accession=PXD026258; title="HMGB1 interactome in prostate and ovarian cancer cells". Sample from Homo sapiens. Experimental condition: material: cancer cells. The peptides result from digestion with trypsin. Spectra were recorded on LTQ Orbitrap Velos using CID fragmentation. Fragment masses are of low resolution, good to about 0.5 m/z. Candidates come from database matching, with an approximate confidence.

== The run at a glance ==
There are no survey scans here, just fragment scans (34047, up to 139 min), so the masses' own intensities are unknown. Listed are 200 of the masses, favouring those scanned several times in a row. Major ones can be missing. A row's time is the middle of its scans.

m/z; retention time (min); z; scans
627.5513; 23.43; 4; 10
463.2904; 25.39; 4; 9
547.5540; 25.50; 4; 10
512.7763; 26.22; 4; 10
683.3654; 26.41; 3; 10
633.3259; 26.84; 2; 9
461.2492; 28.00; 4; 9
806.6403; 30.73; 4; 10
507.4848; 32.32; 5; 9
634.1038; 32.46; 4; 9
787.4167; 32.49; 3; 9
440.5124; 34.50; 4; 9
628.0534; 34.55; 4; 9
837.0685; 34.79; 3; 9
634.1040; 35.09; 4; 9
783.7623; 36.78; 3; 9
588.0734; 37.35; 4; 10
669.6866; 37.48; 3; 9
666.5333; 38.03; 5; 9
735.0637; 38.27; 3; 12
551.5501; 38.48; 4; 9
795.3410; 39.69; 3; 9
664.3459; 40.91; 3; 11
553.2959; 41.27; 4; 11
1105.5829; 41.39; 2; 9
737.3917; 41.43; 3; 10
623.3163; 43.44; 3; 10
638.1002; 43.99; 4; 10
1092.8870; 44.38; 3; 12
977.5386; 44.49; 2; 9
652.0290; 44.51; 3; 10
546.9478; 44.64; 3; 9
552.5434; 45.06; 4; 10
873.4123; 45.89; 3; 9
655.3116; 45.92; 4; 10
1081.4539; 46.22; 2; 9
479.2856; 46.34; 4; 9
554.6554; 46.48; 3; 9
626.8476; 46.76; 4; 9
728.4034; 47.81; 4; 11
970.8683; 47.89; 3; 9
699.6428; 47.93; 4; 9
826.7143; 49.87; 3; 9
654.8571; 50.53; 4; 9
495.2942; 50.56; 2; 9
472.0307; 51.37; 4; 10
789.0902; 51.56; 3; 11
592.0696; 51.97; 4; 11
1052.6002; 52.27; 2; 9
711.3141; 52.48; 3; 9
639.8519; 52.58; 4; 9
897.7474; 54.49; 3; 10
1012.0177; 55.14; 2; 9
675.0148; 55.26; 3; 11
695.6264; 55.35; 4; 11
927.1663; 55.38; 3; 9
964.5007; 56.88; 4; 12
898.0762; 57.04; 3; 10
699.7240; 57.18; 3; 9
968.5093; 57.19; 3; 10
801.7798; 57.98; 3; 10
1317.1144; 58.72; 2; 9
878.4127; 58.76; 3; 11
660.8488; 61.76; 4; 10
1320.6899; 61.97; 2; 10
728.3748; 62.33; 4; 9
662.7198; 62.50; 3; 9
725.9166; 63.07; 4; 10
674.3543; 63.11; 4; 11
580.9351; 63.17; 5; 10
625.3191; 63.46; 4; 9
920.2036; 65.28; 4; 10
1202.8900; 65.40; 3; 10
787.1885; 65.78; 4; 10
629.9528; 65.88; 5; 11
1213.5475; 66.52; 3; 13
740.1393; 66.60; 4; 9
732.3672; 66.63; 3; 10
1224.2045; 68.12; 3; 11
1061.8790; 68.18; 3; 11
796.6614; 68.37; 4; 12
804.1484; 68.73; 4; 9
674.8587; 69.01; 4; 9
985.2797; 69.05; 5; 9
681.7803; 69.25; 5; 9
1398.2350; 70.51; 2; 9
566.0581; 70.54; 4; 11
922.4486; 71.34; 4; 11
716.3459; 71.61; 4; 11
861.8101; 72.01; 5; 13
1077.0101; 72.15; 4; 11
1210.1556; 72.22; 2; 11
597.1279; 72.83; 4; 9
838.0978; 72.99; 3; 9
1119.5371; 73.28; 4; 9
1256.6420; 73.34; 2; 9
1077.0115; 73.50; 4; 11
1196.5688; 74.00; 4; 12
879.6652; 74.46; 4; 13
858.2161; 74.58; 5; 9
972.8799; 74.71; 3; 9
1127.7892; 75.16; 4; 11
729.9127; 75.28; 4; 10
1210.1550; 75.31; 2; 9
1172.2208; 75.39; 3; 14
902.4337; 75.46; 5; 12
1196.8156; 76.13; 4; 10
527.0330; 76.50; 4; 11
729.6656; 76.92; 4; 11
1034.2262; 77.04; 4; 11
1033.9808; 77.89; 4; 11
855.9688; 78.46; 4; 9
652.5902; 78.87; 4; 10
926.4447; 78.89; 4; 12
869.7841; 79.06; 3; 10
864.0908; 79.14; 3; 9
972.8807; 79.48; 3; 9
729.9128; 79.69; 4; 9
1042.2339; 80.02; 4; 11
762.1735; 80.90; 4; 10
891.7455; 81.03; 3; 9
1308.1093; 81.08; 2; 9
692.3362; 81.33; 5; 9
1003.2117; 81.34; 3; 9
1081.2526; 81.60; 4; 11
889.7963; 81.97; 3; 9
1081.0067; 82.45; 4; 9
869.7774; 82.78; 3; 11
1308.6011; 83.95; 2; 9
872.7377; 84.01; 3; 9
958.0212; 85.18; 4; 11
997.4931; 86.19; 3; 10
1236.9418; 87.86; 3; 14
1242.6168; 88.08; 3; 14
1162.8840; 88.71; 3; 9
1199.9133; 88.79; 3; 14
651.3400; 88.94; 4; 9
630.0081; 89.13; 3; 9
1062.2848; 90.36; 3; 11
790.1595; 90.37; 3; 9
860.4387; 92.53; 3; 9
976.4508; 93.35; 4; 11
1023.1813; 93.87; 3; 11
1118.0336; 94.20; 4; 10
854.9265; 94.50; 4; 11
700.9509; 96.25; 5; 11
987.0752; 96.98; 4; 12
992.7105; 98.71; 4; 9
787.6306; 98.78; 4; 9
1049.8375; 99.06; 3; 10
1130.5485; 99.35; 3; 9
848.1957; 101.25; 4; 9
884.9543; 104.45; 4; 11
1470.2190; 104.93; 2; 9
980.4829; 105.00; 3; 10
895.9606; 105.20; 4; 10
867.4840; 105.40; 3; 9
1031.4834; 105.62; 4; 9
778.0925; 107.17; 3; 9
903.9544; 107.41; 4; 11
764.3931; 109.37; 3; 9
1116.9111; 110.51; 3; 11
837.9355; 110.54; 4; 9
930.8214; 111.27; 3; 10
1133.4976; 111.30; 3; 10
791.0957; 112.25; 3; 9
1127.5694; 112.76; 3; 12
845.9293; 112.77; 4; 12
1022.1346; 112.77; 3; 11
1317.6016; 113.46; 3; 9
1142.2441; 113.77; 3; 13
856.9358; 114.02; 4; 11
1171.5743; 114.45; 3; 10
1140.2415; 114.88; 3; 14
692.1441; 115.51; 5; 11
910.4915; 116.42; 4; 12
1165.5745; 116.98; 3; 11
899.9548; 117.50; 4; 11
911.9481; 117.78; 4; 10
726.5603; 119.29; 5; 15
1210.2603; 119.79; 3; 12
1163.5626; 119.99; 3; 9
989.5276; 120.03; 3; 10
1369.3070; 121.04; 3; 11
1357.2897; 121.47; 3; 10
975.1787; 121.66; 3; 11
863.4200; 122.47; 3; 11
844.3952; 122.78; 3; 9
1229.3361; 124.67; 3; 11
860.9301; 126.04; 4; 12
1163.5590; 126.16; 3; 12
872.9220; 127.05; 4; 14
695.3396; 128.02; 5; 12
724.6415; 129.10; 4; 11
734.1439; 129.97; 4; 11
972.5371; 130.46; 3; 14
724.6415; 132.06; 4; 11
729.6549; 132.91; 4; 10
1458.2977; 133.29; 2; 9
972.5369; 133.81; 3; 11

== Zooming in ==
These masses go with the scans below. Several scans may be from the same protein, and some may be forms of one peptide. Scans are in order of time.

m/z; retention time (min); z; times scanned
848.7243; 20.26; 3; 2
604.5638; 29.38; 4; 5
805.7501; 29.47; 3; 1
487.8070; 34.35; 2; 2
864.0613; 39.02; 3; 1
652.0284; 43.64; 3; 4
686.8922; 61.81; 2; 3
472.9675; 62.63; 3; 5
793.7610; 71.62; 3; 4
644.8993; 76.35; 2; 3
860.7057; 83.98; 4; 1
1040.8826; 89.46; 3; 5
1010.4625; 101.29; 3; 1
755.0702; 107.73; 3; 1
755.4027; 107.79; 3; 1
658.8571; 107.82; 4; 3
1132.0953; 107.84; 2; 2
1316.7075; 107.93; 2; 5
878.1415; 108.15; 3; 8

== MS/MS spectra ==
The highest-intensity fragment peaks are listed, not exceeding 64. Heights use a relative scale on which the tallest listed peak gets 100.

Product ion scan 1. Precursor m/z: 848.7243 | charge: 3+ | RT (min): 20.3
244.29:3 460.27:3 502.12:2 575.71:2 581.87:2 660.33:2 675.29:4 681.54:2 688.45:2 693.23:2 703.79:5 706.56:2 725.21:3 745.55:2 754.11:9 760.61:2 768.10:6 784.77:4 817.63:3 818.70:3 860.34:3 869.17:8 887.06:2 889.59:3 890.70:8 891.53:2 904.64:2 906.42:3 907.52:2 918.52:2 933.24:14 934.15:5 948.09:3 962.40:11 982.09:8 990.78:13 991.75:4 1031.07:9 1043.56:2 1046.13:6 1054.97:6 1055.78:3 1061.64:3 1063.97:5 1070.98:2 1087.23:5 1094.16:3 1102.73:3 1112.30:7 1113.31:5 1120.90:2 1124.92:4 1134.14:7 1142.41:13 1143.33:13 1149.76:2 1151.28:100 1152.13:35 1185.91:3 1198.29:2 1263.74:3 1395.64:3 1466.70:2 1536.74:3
Top hit: SSFDGASLASDKNDCKTESKNDPK
Posterior probability: 90%
From: GRAM domain-containing protein 2B (GRAMD2B, Q96HH9)
Fragment ions: y2 = 244.29 | y6 = 688.45 | y8 = 918.52 | y13++ = 754.11 | y16++ = 890.70 | y18++ = 990.78 | y21++ = 1112.30 | b14 = 1395.64 | b22++ = 1151.28 | b22-H2O++ or b22-NH3++ = 1142.41

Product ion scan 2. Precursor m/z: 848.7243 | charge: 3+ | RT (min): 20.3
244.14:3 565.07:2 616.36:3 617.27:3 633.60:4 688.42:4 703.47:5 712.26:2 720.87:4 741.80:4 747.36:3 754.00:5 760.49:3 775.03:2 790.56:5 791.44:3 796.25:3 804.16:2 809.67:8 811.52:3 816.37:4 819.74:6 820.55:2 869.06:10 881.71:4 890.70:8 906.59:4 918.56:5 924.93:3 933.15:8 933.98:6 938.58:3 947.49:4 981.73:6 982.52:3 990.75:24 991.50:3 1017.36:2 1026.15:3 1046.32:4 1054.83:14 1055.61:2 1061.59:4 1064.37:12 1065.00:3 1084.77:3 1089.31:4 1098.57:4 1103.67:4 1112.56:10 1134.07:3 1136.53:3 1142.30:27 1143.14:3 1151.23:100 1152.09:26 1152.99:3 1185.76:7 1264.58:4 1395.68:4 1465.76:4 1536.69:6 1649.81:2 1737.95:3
The same precursor as scan 1 and at about the same time. Shared peaks include scan 1's b14, b22++, y2, y6, y8, y13++, y16++ and y18++.
Top hit: SSFDGASLASDKNDCKTESKNDPK
Posterior probability: 90%
From: GRAM domain-containing protein 2B (GRAMD2B, Q96HH9)
Fragment ions: y2 = 244.14 | y6 = 688.42 | y8 = 918.56 | y11 = 1264.58 | y13++ = 754.00 | y14++ = 811.52 | y16++ = 890.70 | y18++ = 990.75 | y19++ = 1026.15 | y20++ = 1054.83 | y22++ = 1185.76 | b14 = 1395.68 | b22++ = 1151.23 | b8-H2O = 747.36 | b22-H2O++ = 1142.30

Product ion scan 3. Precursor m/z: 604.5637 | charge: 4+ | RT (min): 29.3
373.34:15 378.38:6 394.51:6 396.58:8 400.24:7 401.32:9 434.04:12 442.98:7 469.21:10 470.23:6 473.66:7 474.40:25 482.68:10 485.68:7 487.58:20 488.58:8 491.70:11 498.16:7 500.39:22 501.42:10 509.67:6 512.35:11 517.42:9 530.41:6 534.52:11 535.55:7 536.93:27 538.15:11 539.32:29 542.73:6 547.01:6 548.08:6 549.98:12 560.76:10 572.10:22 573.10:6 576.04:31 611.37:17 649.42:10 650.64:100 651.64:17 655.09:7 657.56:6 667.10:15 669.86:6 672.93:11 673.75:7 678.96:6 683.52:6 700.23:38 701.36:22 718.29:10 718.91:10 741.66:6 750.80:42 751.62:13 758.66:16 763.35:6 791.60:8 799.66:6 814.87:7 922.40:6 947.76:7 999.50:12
Top hit: DFHATESQTVLNVSKGEAKPTR
Posterior probability: 99%
From: GRAM domain-containing protein 2B (GRAMD2B, Q96HH9)
Fragment ions: y3 = 373.34 | y9++ = 487.58 | y10++ = 536.93 | y11+++ = 396.58 | y12++ = 650.64 | y13++ = 700.23 | y14++ = 750.80 | b3 = 400.24 | b9-H2O or y19-H2O++ = 999.50

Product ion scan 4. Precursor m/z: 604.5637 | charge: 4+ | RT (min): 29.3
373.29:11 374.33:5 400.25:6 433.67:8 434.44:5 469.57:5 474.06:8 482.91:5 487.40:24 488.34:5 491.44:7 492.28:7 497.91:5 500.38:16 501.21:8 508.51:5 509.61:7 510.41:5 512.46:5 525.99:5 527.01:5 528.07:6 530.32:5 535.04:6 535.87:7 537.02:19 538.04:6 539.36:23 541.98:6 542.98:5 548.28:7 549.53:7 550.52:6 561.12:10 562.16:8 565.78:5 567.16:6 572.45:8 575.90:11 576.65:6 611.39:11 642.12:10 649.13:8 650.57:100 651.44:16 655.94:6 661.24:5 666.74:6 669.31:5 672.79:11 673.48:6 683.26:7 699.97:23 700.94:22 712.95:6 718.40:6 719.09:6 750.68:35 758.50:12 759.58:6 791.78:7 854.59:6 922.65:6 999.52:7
Same precursor as scan 3 and at about the same time. Shared peaks include scan 3's b3, y3, y9++, y10++, y12++, y13++ and y14++.
Top hit: DFHATESQTVLNVSKGEAKPTR
Posterior probability: 99%
From: GRAM domain-containing protein 2B (GRAMD2B, Q96HH9)
Fragment ions: y3 = 373.29 | y7 = 758.50 | y9++ = 487.40 | y10++ = 537.02 | y12++ = 650.57 | y13++ = 699.97 | y14++ = 750.68 | b3 = 400.25 | y5 or b5 = 572.45 | b12++ or y19+++ = 672.79 | y7 isotope = 759.58

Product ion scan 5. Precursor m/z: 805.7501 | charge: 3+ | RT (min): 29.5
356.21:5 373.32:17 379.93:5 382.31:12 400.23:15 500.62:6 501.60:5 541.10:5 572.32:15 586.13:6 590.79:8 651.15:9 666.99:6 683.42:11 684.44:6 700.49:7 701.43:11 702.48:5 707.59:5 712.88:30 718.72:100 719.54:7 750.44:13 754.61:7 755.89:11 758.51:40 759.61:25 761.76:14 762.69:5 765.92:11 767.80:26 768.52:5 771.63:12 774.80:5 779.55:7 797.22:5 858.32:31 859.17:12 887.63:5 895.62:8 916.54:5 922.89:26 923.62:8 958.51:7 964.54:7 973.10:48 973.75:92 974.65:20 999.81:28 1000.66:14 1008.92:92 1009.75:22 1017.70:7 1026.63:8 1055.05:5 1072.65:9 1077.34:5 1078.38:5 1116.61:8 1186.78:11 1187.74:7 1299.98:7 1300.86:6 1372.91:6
The same neutral mass as scan 3, at another charge and at about the same time. The peaks in common include that scan's b3, y3 and y14++.
Top hit: DFHATESQTVLNVSKGEAKPTR
Posterior probability: 99%
From: GRAM domain-containing protein 2B (GRAMD2B, Q96HH9)
Fragment ions: y3 = 373.32 | y6 = 701.43 | y7 = 758.51 | y7++ = 379.93 | y9 = 973.75 | y10 = 1072.65 | y11 = 1186.78 | y14++ = 750.44 | y18++ = 973.10 | y19++ = 1008.92 | y20++ = 1077.34 | y20+++ = 718.72 | y21+++ = 767.80 | b3 = 400.23 | b5 = 572.32 | b8 = 916.54 | b10 = 1116.61 | y3-NH3 = 356.21 | y19-H2O++ = 999.81 | b3-H2O = 382.31 | y6-H2O or b6-H2O = 683.42 | y16++ or b16++ = 858.32 | y17++ or b17++ = 922.89 | y6 isotope = 702.48 | y7 isotope = 759.61 | y9 isotope = 974.65 | y11 isotope = 1187.74

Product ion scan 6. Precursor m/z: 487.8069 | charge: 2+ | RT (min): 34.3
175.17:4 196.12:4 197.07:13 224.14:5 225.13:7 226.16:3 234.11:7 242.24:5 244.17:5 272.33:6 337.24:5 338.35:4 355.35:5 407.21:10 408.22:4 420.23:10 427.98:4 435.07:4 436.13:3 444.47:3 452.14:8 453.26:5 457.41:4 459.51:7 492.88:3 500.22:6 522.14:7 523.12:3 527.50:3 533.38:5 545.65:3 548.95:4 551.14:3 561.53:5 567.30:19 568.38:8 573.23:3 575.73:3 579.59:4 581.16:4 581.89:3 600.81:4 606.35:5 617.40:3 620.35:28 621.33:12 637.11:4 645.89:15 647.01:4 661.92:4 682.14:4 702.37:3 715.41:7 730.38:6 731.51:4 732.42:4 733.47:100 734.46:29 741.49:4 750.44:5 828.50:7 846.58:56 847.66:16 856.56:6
Top hit: KIISLWSK
Posterior probability: 99%
From: GRAM domain-containing protein 2B (GRAMD2B, Q96HH9)
Fragment ions: y2 = 234.11 | y3 = 420.23 | y4 = 533.38 | y5 = 620.35 | y6 = 733.47 | y7 = 846.58 | b2 = 242.24 | b3 = 355.35 | b6 = 741.49 | y6-H2O = 715.41 | b2-H2O = 224.14 | b2-NH3 = 225.13 | b3-H2O = 337.24 | y5 isotope = 621.33 | y6 isotope = 734.46 | y7 isotope = 847.66

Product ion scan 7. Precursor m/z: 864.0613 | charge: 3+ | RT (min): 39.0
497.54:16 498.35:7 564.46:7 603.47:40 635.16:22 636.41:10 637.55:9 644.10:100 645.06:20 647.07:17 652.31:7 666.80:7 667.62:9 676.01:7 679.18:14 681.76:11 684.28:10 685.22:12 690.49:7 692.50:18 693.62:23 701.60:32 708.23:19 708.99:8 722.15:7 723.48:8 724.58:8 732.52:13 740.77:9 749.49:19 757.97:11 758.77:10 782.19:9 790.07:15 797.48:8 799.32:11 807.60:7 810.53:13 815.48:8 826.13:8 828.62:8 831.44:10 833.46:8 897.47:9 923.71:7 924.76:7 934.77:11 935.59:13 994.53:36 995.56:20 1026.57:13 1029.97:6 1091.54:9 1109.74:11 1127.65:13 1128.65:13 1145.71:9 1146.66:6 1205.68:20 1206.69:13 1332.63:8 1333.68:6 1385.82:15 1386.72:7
Top hit: SVCGHLENTSVGNSPNPSSAENSFR
Posterior probability: 90%
From: GRAM domain-containing protein 2B (GRAMD2B, Q96HH9)
Fragment ions: y5 = 652.31 | y6 = 723.48 | y7 = 810.53 | y8 = 897.47 | y9 = 994.53 | y11 = 1205.68 | y11++ = 603.47 | y12++ = 647.07 | y14++ = 732.52 | y15++ = 782.19 | b11 = 1127.65 | b11++ = 564.46 | b14 = 1385.82 | b14++ = 693.62 | b19++ = 934.77 | b16-H2O++ = 790.07 | y10-NH3 or b22++ = 1091.54 | y9 isotope = 995.56 | y11 isotope = 1206.69 | b14 isotope = 1386.72

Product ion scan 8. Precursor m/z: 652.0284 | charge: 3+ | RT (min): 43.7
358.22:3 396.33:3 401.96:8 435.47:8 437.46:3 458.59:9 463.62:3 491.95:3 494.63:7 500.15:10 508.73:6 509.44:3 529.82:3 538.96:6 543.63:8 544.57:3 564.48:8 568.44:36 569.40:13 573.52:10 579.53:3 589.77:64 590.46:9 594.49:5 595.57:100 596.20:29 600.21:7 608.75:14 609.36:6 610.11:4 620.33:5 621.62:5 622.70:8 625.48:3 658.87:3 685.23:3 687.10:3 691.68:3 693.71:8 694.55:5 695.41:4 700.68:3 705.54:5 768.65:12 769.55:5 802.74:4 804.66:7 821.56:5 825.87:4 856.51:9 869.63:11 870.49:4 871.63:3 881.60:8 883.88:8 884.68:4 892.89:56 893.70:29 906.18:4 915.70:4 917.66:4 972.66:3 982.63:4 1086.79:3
Top hit: unassigned

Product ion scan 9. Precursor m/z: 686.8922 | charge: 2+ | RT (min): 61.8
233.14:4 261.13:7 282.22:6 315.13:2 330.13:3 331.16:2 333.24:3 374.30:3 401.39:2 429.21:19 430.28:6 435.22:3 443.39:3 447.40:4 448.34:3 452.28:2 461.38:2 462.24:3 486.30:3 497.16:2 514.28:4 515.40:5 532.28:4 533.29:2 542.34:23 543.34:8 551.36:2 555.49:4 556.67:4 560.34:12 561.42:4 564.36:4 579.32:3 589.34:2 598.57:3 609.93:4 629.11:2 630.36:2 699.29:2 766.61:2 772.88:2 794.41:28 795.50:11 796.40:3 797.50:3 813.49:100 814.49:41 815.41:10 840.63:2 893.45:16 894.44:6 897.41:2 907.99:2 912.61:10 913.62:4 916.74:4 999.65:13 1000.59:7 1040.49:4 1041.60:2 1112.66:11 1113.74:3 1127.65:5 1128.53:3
Top hit: LFLSVPTEEPLK
Posterior probability: 99%
From: GRAM domain-containing protein 2B (GRAMD2B, Q96HH9)
Fragment ions: y4 = 486.30 | y7 = 813.49 | y8 = 912.61 | y9 = 999.65 | y10 = 1112.66 | b2 = 261.13 | b3 = 374.30 | b4 = 461.38 | b5 = 560.34 | b4-H2O = 443.39 | b5-H2O = 542.34 | a2 = 233.14 | b5-H2O isotope = 543.34 | b5 isotope = 561.42 | y7 isotope = 814.49 | y8 isotope = 913.62 | y9 isotope = 1000.59

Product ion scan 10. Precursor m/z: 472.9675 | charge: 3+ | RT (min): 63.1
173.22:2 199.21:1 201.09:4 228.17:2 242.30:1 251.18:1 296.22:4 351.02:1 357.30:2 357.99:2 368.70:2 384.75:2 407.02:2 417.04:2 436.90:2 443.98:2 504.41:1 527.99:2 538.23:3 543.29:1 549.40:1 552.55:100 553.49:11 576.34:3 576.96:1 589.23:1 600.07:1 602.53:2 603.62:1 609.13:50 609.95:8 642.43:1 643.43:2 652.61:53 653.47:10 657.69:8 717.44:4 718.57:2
Top hit: ISIPAFSVTLIKK
Posterior probability: 99%
From: GRAM domain-containing protein 2B (GRAMD2B, Q96HH9)
Fragment ions: y5 = 602.53 | y10++ = 552.55 | y10+++ = 368.70 | y11++ = 609.13 | y12++ = 652.61 | b2 = 201.09 | b3-H2O = 296.22

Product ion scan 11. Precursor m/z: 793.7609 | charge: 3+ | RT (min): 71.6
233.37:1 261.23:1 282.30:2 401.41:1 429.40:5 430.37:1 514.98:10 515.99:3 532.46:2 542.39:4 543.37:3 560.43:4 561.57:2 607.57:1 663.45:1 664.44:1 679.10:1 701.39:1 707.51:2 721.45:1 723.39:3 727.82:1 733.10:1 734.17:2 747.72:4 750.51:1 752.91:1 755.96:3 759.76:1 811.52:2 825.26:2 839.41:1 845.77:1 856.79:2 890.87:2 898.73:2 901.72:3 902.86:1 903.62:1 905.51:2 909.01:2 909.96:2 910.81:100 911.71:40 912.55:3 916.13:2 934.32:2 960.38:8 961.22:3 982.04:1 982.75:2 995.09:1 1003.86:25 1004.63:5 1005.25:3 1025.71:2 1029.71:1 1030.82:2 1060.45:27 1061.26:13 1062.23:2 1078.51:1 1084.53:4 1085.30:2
Top hit: LFLSVPTEEPLKQSFTCALQK
Posterior probability: 90%
From: GRAM domain-containing protein 2B (GRAMD2B, Q96HH9)
Fragment ions: y9 = 1025.71 | y16++ = 910.81 | y18++ = 1003.86 | y19++ = 1060.45 | b5 = 560.43 | b5-H2O = 542.39 | b5 isotope = 561.57

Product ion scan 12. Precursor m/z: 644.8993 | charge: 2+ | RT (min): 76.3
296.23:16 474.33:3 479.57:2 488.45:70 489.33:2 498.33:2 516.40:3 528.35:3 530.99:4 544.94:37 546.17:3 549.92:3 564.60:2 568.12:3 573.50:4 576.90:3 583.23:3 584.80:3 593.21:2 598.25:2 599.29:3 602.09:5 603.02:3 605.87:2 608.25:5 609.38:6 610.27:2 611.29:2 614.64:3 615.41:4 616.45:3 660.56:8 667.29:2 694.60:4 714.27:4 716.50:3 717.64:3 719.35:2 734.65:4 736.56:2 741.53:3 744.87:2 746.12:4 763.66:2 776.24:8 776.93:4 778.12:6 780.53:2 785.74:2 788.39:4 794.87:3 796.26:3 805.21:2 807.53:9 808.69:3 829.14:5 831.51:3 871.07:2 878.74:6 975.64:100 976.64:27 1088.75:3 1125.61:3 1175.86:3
Compared with scan 10, this peptide measures about 128.10 Da lighter. Shifted by that mass, divided by the ion's charge: scan 10's y5 to 474.33 (y4 here), y10++ to 488.45 (y9++ here), y11++ to 544.94 (y10++ here).
Top hit: ISIPAFSVTLIK
Posterior probability: 99%
From: GRAM domain-containing protein 2B (GRAMD2B, Q96HH9)
Fragment ions: y4 = 474.33 | y5 = 573.50 | y6 = 660.56 | y7 = 807.53 | y9 = 975.64 | y9++ = 488.45 | y10 = 1088.75 | y10++ = 544.94 | y11 = 1175.86 | b7 = 716.50 | b3-H2O = 296.23 | y7 isotope = 808.69 | y9 isotope = 976.64

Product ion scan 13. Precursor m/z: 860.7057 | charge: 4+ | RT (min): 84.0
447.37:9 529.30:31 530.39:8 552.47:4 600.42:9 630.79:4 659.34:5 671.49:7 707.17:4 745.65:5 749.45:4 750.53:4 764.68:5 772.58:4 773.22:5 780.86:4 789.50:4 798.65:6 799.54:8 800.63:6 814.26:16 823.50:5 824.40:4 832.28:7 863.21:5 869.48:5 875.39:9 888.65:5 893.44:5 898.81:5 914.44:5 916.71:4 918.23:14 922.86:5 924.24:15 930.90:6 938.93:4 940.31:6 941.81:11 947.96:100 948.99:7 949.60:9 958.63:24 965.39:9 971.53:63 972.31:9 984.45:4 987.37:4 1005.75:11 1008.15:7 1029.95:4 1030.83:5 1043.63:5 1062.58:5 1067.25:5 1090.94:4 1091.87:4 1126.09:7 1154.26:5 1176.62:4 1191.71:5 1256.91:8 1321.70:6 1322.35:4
Top hit: YRINTLEEQLGLLTSIVDTHNTEQAAPSGLR
Posterior probability: 99%
From: GRAM domain-containing protein 2B (GRAMD2B, Q96HH9)
Fragment ions: y5 = 529.30 | y6 = 600.42 | y7 = 671.49 | y8 = 799.54 | y19++ = 1005.75 | b22++ = 1256.91 | b24+++ = 924.24 | b25+++ = 947.96 | b26+++ = 971.53 | b14-H2O++ = 814.26 | b23-H2O+++ = 875.39 | y27+++ or b26-H2O+++ = 965.39 | y5 isotope = 530.39

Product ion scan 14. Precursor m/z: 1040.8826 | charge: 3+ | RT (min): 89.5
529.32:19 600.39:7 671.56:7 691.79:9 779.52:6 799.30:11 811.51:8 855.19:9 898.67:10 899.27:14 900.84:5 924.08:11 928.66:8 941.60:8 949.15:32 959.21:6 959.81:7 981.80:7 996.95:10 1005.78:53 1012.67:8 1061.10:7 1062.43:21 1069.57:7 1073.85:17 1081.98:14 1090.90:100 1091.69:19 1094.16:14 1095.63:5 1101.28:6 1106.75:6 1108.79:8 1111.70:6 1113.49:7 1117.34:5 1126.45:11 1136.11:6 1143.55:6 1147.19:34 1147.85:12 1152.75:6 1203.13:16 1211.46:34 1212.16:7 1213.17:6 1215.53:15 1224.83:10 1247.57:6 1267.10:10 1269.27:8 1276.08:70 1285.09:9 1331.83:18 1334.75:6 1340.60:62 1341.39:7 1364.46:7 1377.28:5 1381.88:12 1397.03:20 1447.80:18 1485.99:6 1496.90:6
Against scan 13, this peptide measures about 319.17 Da lighter. Recurring here: that scan's y5, y6, y7, y8 and y19++.
Top hit: INTLEEQLGLLTSIVDTHNTEQAAPSGLR
Posterior probability: 99%
From: GRAM domain-containing protein 2B (GRAMD2B, Q96HH9)
Fragment ions: y5 = 529.32 | y6 = 600.39 | y7 = 671.56 | y8 = 799.30 | y9 = 928.66 | y11 = 1143.55 | y13 = 1381.88 | y14 = 1496.90 | y16++ = 855.19 | y17++ = 898.67 | y18++ = 949.15 | y19++ = 1005.78 | y20++ = 1062.43 | y21++ = 1090.90 | y22++ = 1147.19 | y23++ = 1211.46 | y24++ = 1276.08 | y25++ = 1340.60 | y26++ = 1397.03 | b8 = 941.60 | b10 = 1111.70 | b11 = 1224.83 | y11-NH3 = 1126.45

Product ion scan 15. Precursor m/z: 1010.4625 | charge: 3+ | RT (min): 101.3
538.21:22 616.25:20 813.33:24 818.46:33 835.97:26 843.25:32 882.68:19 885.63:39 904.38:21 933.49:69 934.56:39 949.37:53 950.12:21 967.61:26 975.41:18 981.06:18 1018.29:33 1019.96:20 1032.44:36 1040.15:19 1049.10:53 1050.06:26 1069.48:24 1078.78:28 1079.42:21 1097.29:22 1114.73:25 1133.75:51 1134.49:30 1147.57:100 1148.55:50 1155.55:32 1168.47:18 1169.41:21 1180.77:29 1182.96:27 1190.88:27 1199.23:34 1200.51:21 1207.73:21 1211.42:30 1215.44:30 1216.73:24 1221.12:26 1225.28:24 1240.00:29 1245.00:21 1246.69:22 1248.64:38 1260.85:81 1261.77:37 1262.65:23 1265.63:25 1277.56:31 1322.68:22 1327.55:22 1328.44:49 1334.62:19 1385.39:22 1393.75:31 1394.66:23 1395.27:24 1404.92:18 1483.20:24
Top hit: EDQQDEEKMPDPLDVIDVDWSGLMPK
Posterior probability: 99%
From: Zinc finger CCCH domain-containing protein 13 (ZC3H13, Q5T200)
Fragment ions: y7 = 818.46 | y8 = 933.49 | y9 = 1032.44 | y10 = 1147.57 | y11 = 1260.85 | y15++ = 843.25 | y17++ = 949.37 | y19++ = 1078.78 | y21++ = 1207.73 | y25+++ = 967.61 | b5 = 616.25 | b14++ = 835.97 | b15++ = 885.63 | b18++ = 1049.10 | b23++ = 1328.44 | b11-H2O = 1327.55 | b18-H2O++ = 1040.15 | y8 isotope = 934.56 | y10 isotope = 1148.55 | y11 isotope = 1261.77

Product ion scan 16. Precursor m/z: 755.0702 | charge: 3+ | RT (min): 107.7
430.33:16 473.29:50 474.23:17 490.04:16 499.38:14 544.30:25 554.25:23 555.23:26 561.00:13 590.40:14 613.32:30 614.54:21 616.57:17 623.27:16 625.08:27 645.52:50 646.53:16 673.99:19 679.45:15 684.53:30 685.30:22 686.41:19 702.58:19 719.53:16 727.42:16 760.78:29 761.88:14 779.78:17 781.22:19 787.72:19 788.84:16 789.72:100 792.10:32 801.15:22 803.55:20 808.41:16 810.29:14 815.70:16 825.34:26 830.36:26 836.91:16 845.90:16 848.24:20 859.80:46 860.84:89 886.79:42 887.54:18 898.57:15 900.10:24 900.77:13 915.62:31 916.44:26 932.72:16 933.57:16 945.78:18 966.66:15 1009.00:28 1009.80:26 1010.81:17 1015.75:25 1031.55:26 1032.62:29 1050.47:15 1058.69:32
Top hit: SQVQFNVEVLCQELTANIVK picked at isotope +1
Posterior probability: 85%
From: GRAM domain-containing protein 2B (GRAMD2B, Q96HH9)
Fragment ions: y4 = 473.29 | y5 = 544.30 | y6 = 645.52 | y9 = 1015.75 | y11++ = 616.57 | y15++ = 836.91 | b5 = 590.40 | b7 = 803.55 | b9 = 1031.55 | b15++ = 859.80 | b18++ = 1009.00 | b19++ = 1058.69 | b16-H2O++ = 886.79 | y4 isotope = 474.23 | y6 isotope = 646.53

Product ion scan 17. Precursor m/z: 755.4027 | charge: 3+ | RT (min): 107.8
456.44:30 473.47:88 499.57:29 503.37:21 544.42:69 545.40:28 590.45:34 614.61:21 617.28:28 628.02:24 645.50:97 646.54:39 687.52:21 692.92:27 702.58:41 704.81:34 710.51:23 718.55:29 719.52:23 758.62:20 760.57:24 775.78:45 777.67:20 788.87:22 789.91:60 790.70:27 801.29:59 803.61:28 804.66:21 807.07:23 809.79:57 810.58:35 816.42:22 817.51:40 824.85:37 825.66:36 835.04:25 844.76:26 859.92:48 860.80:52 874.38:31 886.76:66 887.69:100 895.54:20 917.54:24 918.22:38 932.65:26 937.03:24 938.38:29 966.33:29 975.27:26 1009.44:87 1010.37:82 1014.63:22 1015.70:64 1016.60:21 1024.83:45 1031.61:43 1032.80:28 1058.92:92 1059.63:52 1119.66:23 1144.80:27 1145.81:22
Top hit: SQVQFNVEVLCQELTANIVK picked at isotope +2
Posterior probability: 90%
From: GRAM domain-containing protein 2B (GRAMD2B, Q96HH9)
Fragment ions: y4 = 473.47 | y5 = 544.42 | y6 = 645.50 | y7 = 758.62 | y8 = 887.69 | y9 = 1015.70 | b5 = 590.45 | b7 = 803.61 | b8 = 932.65 | b9 = 1031.61 | b10 = 1144.80 | b14++ = 809.79 | b15++ = 859.92 | b16++ = 895.54 | b18++ = 1009.44 | b19++ = 1058.92 | b9-NH3 = 1014.63 | y5 isotope = 545.40 | y6 isotope = 646.54 | y9 isotope = 1016.60 | b9 isotope = 1032.80 | b10 isotope = 1145.81

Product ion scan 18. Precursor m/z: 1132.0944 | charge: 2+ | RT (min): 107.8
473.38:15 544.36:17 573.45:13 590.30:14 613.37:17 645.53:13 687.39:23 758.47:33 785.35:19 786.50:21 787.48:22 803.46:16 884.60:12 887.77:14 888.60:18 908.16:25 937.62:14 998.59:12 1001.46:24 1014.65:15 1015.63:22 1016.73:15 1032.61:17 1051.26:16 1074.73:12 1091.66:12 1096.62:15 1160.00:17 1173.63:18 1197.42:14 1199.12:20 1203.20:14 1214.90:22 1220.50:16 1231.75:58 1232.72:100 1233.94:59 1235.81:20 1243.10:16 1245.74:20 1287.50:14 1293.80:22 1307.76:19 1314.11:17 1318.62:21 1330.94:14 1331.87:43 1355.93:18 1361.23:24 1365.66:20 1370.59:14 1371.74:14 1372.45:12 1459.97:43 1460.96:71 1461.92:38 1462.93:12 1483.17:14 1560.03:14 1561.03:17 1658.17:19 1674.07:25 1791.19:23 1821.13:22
Top hit: SQVQFNVEVLCQ[+0.9840]ELTANIVK
Posterior probability: 45%
Next best: SQVQFN[+0.9840]VEVLCQELTANIVK, 10%; SQVQFNVEVLCQELTANIVK picked at isotope +1, 5%
From: GRAM domain-containing protein 2B (GRAMD2B, Q96HH9), if the peptide is right
Fragment ions (top candidate): y4 = 473.38 | y5 = 544.36 | y6 = 645.53 | y7 = 758.47 | y8 = 887.77 | y9 = 1016.73 | y11 = 1232.72 | y12 = 1331.87 | y13 = 1460.96 | y14 = 1560.03 | y15 = 1674.07 | y16 = 1821.13 | b7 = 803.46 | b5-NH3 = 573.45 | b6-NH3 = 687.39 | b7-NH3 = 786.50 | b9-NH3 = 1014.65 | y13 isotope = 1461.92 | y14 isotope = 1561.03

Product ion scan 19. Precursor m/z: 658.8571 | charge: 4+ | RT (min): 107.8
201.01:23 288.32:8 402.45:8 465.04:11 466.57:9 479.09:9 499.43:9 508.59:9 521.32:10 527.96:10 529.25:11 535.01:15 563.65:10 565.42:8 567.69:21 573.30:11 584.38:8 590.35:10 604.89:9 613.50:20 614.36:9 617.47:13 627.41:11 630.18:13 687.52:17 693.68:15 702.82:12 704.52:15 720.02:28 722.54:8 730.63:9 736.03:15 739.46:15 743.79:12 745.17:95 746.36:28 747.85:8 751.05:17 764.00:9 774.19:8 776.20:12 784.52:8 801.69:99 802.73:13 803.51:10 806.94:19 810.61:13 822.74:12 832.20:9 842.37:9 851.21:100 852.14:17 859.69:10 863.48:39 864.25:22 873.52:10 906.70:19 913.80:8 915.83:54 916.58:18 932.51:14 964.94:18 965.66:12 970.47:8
Top hit: SQVQFNVEVLCQELTANIVKLEK
Posterior probability: 90%
From: GRAM domain-containing protein 2B (GRAMD2B, Q96HH9)
Fragment ions: y12++ = 693.68 | y13++ = 745.17 | y14++ = 801.69 | y15++ = 851.21 | y16++ = 915.83 | b5 = 590.35 | b6 = 704.52 | b8 = 932.51

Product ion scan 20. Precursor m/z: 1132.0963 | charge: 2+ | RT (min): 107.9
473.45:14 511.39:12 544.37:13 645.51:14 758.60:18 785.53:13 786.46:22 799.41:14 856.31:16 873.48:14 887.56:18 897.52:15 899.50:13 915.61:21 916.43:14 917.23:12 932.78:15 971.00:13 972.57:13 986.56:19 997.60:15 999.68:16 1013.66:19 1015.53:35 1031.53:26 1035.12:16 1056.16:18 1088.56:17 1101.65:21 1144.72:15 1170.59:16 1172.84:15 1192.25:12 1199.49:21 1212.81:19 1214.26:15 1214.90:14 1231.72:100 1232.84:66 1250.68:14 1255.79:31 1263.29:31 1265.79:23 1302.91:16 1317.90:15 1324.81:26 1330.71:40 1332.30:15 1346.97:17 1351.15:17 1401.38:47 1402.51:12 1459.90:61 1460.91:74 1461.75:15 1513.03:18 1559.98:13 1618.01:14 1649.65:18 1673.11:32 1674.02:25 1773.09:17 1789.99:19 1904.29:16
Top hit: SQVQFNVEVLCQELTANIVK picked at isotope +1
Posterior probability: 90%
From: GRAM domain-containing protein 2B (GRAMD2B, Q96HH9)
Fragment ions: y4 = 473.45 | y5 = 544.37 | y6 = 645.51 | y7 = 758.60 | y8 = 887.56 | y9 = 1015.53 | y11 = 1231.72 | y12 = 1330.71 | y13 = 1459.90 | y15 = 1673.11 | b9 = 1031.53 | b10 = 1144.72 | b14 = 1618.01 | b16 = 1789.99 | y9-H2O = 997.60 | y10-NH3 = 1101.65 | b7-H2O = 785.53 | b7-NH3 = 786.46 | b8-NH3 = 915.61 | b9-H2O = 1013.66 | b8-NH3 isotope = 916.43 | y11 isotope = 1232.84 | y15 isotope = 1674.02

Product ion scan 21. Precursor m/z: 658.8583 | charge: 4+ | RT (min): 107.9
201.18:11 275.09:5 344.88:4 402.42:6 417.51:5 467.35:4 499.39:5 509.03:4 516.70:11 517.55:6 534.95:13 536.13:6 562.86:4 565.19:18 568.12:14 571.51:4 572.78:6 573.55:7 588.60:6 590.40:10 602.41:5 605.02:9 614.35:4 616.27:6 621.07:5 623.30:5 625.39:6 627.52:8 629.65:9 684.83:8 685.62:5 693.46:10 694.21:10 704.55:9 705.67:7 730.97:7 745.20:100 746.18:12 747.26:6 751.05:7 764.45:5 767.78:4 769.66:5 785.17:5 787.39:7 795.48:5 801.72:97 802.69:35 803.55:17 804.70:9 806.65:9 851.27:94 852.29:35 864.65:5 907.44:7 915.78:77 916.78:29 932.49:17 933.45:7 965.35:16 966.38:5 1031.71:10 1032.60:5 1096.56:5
Same precursor as scan 19 and at about the same time. Recurring here: that scan's b5, b6, b8, y12++, y13++, y14++, y15++ and y16++.
Top hit: SQVQFNVEVLCQELTANIVKLEK
Posterior probability: 90%
From: GRAM domain-containing protein 2B (GRAMD2B, Q96HH9)
Fragment ions: y10++ = 565.19 | y11++ = 629.65 | y12++ = 693.46 | y13++ = 745.20 | y14++ = 801.72 | y14+++ = 534.95 | y15++ = 851.27 | y15+++ = 568.12 | y16++ = 915.78 | y17++ = 965.35 | y21+++ = 806.65 | b5 = 590.40 | b6 = 704.55 | b8 = 932.49 | b9 = 1031.71 | b8 isotope = 933.45 | b9 isotope = 1032.60

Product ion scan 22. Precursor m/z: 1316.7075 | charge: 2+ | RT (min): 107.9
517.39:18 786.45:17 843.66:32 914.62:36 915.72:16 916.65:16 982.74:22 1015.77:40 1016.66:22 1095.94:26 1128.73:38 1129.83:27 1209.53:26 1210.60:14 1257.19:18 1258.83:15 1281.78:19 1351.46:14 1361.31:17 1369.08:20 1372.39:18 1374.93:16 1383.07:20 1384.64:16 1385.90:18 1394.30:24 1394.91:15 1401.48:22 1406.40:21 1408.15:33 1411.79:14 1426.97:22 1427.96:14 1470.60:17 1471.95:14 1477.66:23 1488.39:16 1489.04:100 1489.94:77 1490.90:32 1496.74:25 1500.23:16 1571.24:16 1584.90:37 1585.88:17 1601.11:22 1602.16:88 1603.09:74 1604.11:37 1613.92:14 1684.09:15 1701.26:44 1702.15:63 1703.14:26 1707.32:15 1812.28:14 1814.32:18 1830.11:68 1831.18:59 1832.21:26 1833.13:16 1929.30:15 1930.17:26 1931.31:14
Top hit: SQVQFNVEVLCQELTANIVKLEK
Posterior probability: 90%
From: GRAM domain-containing protein 2B (GRAMD2B, Q96HH9)
Fragment ions: y4 = 517.39 | y7 = 843.66 | y8 = 914.62 | y9 = 1015.77 | y10 = 1128.73 | y12 = 1385.90 | y13 = 1489.04 | y14 = 1602.16 | y15 = 1701.26 | y16 = 1830.11 | y17 = 1929.30 | y19++ = 1095.94 | y21++ = 1209.53 | y13-NH3 = 1471.95 | y15-NH3 = 1684.09 | b7-NH3 = 786.45 | y8 isotope = 915.72 | y9 isotope = 1016.66 | y10 isotope = 1129.83 | y13 isotope = 1489.94 | y14 isotope = 1603.09 | y16 isotope = 1831.18

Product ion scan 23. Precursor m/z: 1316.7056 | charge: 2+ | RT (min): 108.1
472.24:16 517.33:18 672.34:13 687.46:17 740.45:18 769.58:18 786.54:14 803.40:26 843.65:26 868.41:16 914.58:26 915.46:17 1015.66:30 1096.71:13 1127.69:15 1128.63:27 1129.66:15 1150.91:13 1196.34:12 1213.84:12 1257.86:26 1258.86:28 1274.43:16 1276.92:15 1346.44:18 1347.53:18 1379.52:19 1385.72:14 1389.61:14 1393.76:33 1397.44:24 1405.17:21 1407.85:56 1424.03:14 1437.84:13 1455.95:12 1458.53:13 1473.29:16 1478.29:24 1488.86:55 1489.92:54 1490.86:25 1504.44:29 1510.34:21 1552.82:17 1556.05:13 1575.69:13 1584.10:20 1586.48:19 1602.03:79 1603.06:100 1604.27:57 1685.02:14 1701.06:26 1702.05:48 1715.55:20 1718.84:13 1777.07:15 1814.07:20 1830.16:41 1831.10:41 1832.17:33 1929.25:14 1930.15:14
The same precursor as scan 22 and at about the same time. Shared peaks include that scan's y9, y10, y12, y13, y14, y15, y16 and y17.
Top hit: SQVQFNVEVLCQELTANIVKLEK
Posterior probability: 90%
From: GRAM domain-containing protein 2B (GRAMD2B, Q96HH9)
Fragment ions: y4 = 517.33 | y7 = 843.65 | y9 = 1015.66 | y10 = 1128.63 | y11 = 1257.86 | y12 = 1385.72 | y13 = 1488.86 | y14 = 1602.03 | y15 = 1701.06 | y16 = 1830.16 | y17 = 1929.25 | b7 = 803.40 | b15 = 1718.84 | b6-NH3 = 687.46 | b7-NH3 = 786.54 | b10-NH3 = 1127.69 | y8 or b8-H2O = 914.58 | y10 isotope = 1129.66 | y13 isotope = 1489.92 | y16 isotope = 1831.10 | y17 isotope = 1930.15

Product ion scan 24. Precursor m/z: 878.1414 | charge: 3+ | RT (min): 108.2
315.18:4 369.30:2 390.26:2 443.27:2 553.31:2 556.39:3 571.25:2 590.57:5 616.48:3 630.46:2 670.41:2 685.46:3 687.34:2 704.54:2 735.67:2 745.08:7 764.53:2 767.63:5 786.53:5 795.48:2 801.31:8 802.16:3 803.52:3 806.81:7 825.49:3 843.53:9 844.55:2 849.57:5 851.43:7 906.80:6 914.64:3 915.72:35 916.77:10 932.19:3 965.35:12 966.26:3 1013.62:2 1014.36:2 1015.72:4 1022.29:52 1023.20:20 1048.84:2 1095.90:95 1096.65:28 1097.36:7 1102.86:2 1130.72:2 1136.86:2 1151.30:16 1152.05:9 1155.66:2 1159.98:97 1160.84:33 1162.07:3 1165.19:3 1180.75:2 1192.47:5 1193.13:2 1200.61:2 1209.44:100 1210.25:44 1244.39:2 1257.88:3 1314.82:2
The same neutral mass as scan 21, at another charge and at about the same time. The peaks in common include that scan's y13++, y14++, y16++ and y17++.
Top hit: SQVQFNVEVLCQELTANIVKLEK
Posterior probability: 90%
From: GRAM domain-containing protein 2B (GRAMD2B, Q96HH9)
Fragment ions: y5 = 616.48 | y7 = 843.53 | y8 = 914.64 | y9 = 1015.72 | y11 = 1257.88 | y13++ = 745.08 | y14++ = 801.31 | y16++ = 915.72 | y17++ = 965.35 | y18++ = 1022.29 | y19++ = 1095.90 | y20++ = 1159.98 | y21++ = 1209.44 | b3 = 315.18 | b4 = 443.27 | b7 = 803.52 | y7-H2O = 825.49 | y7 isotope = 844.55

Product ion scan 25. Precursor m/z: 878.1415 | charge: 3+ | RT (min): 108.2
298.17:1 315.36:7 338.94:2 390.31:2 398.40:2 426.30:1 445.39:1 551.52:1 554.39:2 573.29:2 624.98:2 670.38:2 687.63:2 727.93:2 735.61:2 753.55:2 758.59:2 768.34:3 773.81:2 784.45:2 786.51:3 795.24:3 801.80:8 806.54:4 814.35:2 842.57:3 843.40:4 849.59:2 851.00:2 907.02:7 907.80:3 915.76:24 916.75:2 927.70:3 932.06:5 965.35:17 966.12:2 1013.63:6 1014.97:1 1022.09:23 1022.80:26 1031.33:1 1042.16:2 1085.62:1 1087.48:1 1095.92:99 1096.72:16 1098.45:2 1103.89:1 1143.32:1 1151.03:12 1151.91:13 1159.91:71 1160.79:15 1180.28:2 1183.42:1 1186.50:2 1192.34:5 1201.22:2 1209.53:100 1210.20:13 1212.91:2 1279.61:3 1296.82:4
The same precursor as scan 24 and at about the same time. Recurring here: that scan's y7, y16++, y17++, y18++, y19++, y20++ and y21++.
Top hit: SQVQFNVEVLCQELTANIVKLEK
Posterior probability: 90%
From: GRAM domain-containing protein 2B (GRAMD2B, Q96HH9)
Fragment ions: y7 = 843.40 | y16++ = 915.76 | y17++ = 965.35 | y18++ = 1022.09 | y19++ = 1095.92 | y20++ = 1159.91 | y21++ = 1209.53 | y21+++ = 806.54 | y20-NH3++ or y20-H2O++ = 1151.03

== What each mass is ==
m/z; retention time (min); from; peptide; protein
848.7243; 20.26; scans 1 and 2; SSFDGASLASDKNDCKTESKNDPK; GRAMD2B
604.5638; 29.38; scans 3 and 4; DFHATESQTVLNVSKGEAKPTR; GRAMD2B
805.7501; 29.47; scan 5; DFHATESQTVLNVSKGEAKPTR; GRAMD2B
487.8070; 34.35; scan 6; KIISLWSK; GRAMD2B
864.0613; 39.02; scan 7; SVCGHLENTSVGNSPNPSSAENSFR; GRAMD2B
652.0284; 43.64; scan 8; not assigned; -
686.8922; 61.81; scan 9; LFLSVPTEEPLK; GRAMD2B
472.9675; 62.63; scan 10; ISIPAFSVTLIKK; GRAMD2B
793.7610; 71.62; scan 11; LFLSVPTEEPLKQSFTCALQK; GRAMD2B
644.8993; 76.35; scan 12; ISIPAFSVTLIK; GRAMD2B
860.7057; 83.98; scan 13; YRINTLEEQLGLLTSIVDTHNTEQAAPSGLR; GRAMD2B
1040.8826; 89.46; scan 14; INTLEEQLGLLTSIVDTHNTEQAAPSGLR; GRAMD2B
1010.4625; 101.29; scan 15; EDQQDEEKMPDPLDVIDVDWSGLMPK; ZC3H13
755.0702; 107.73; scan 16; SQVQFNVEVLCQELTANIVK picked at isotope +1; GRAMD2B
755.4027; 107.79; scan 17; SQVQFNVEVLCQELTANIVK picked at isotope +2; GRAMD2B
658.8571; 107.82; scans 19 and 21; SQVQFNVEVLCQELTANIVKLEK; GRAMD2B
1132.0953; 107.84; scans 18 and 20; SQVQFNVEVLCQELTANIVK picked at isotope +1; GRAMD2B
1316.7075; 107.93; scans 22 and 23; SQVQFNVEVLCQELTANIVKLEK; GRAMD2B
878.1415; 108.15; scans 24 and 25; SQVQFNVEVLCQELTANIVKLEK; GRAMD2B

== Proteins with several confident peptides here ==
- Scans 1, 2, 3, 4, 5, 6, 7, 9, 10, 11, 12, 13, 14, 16, 17, 19, 20, 21, 22, 23, 24 and 25: 12 peptides of GRAM domain-containing protein 2B (GRAMD2B, Q96HH9). These scans cover residues 63-94, 115-135, 163-175, 212-236, 283-304 and 366-419 of its 432 residues. Scan 18 may belong here too.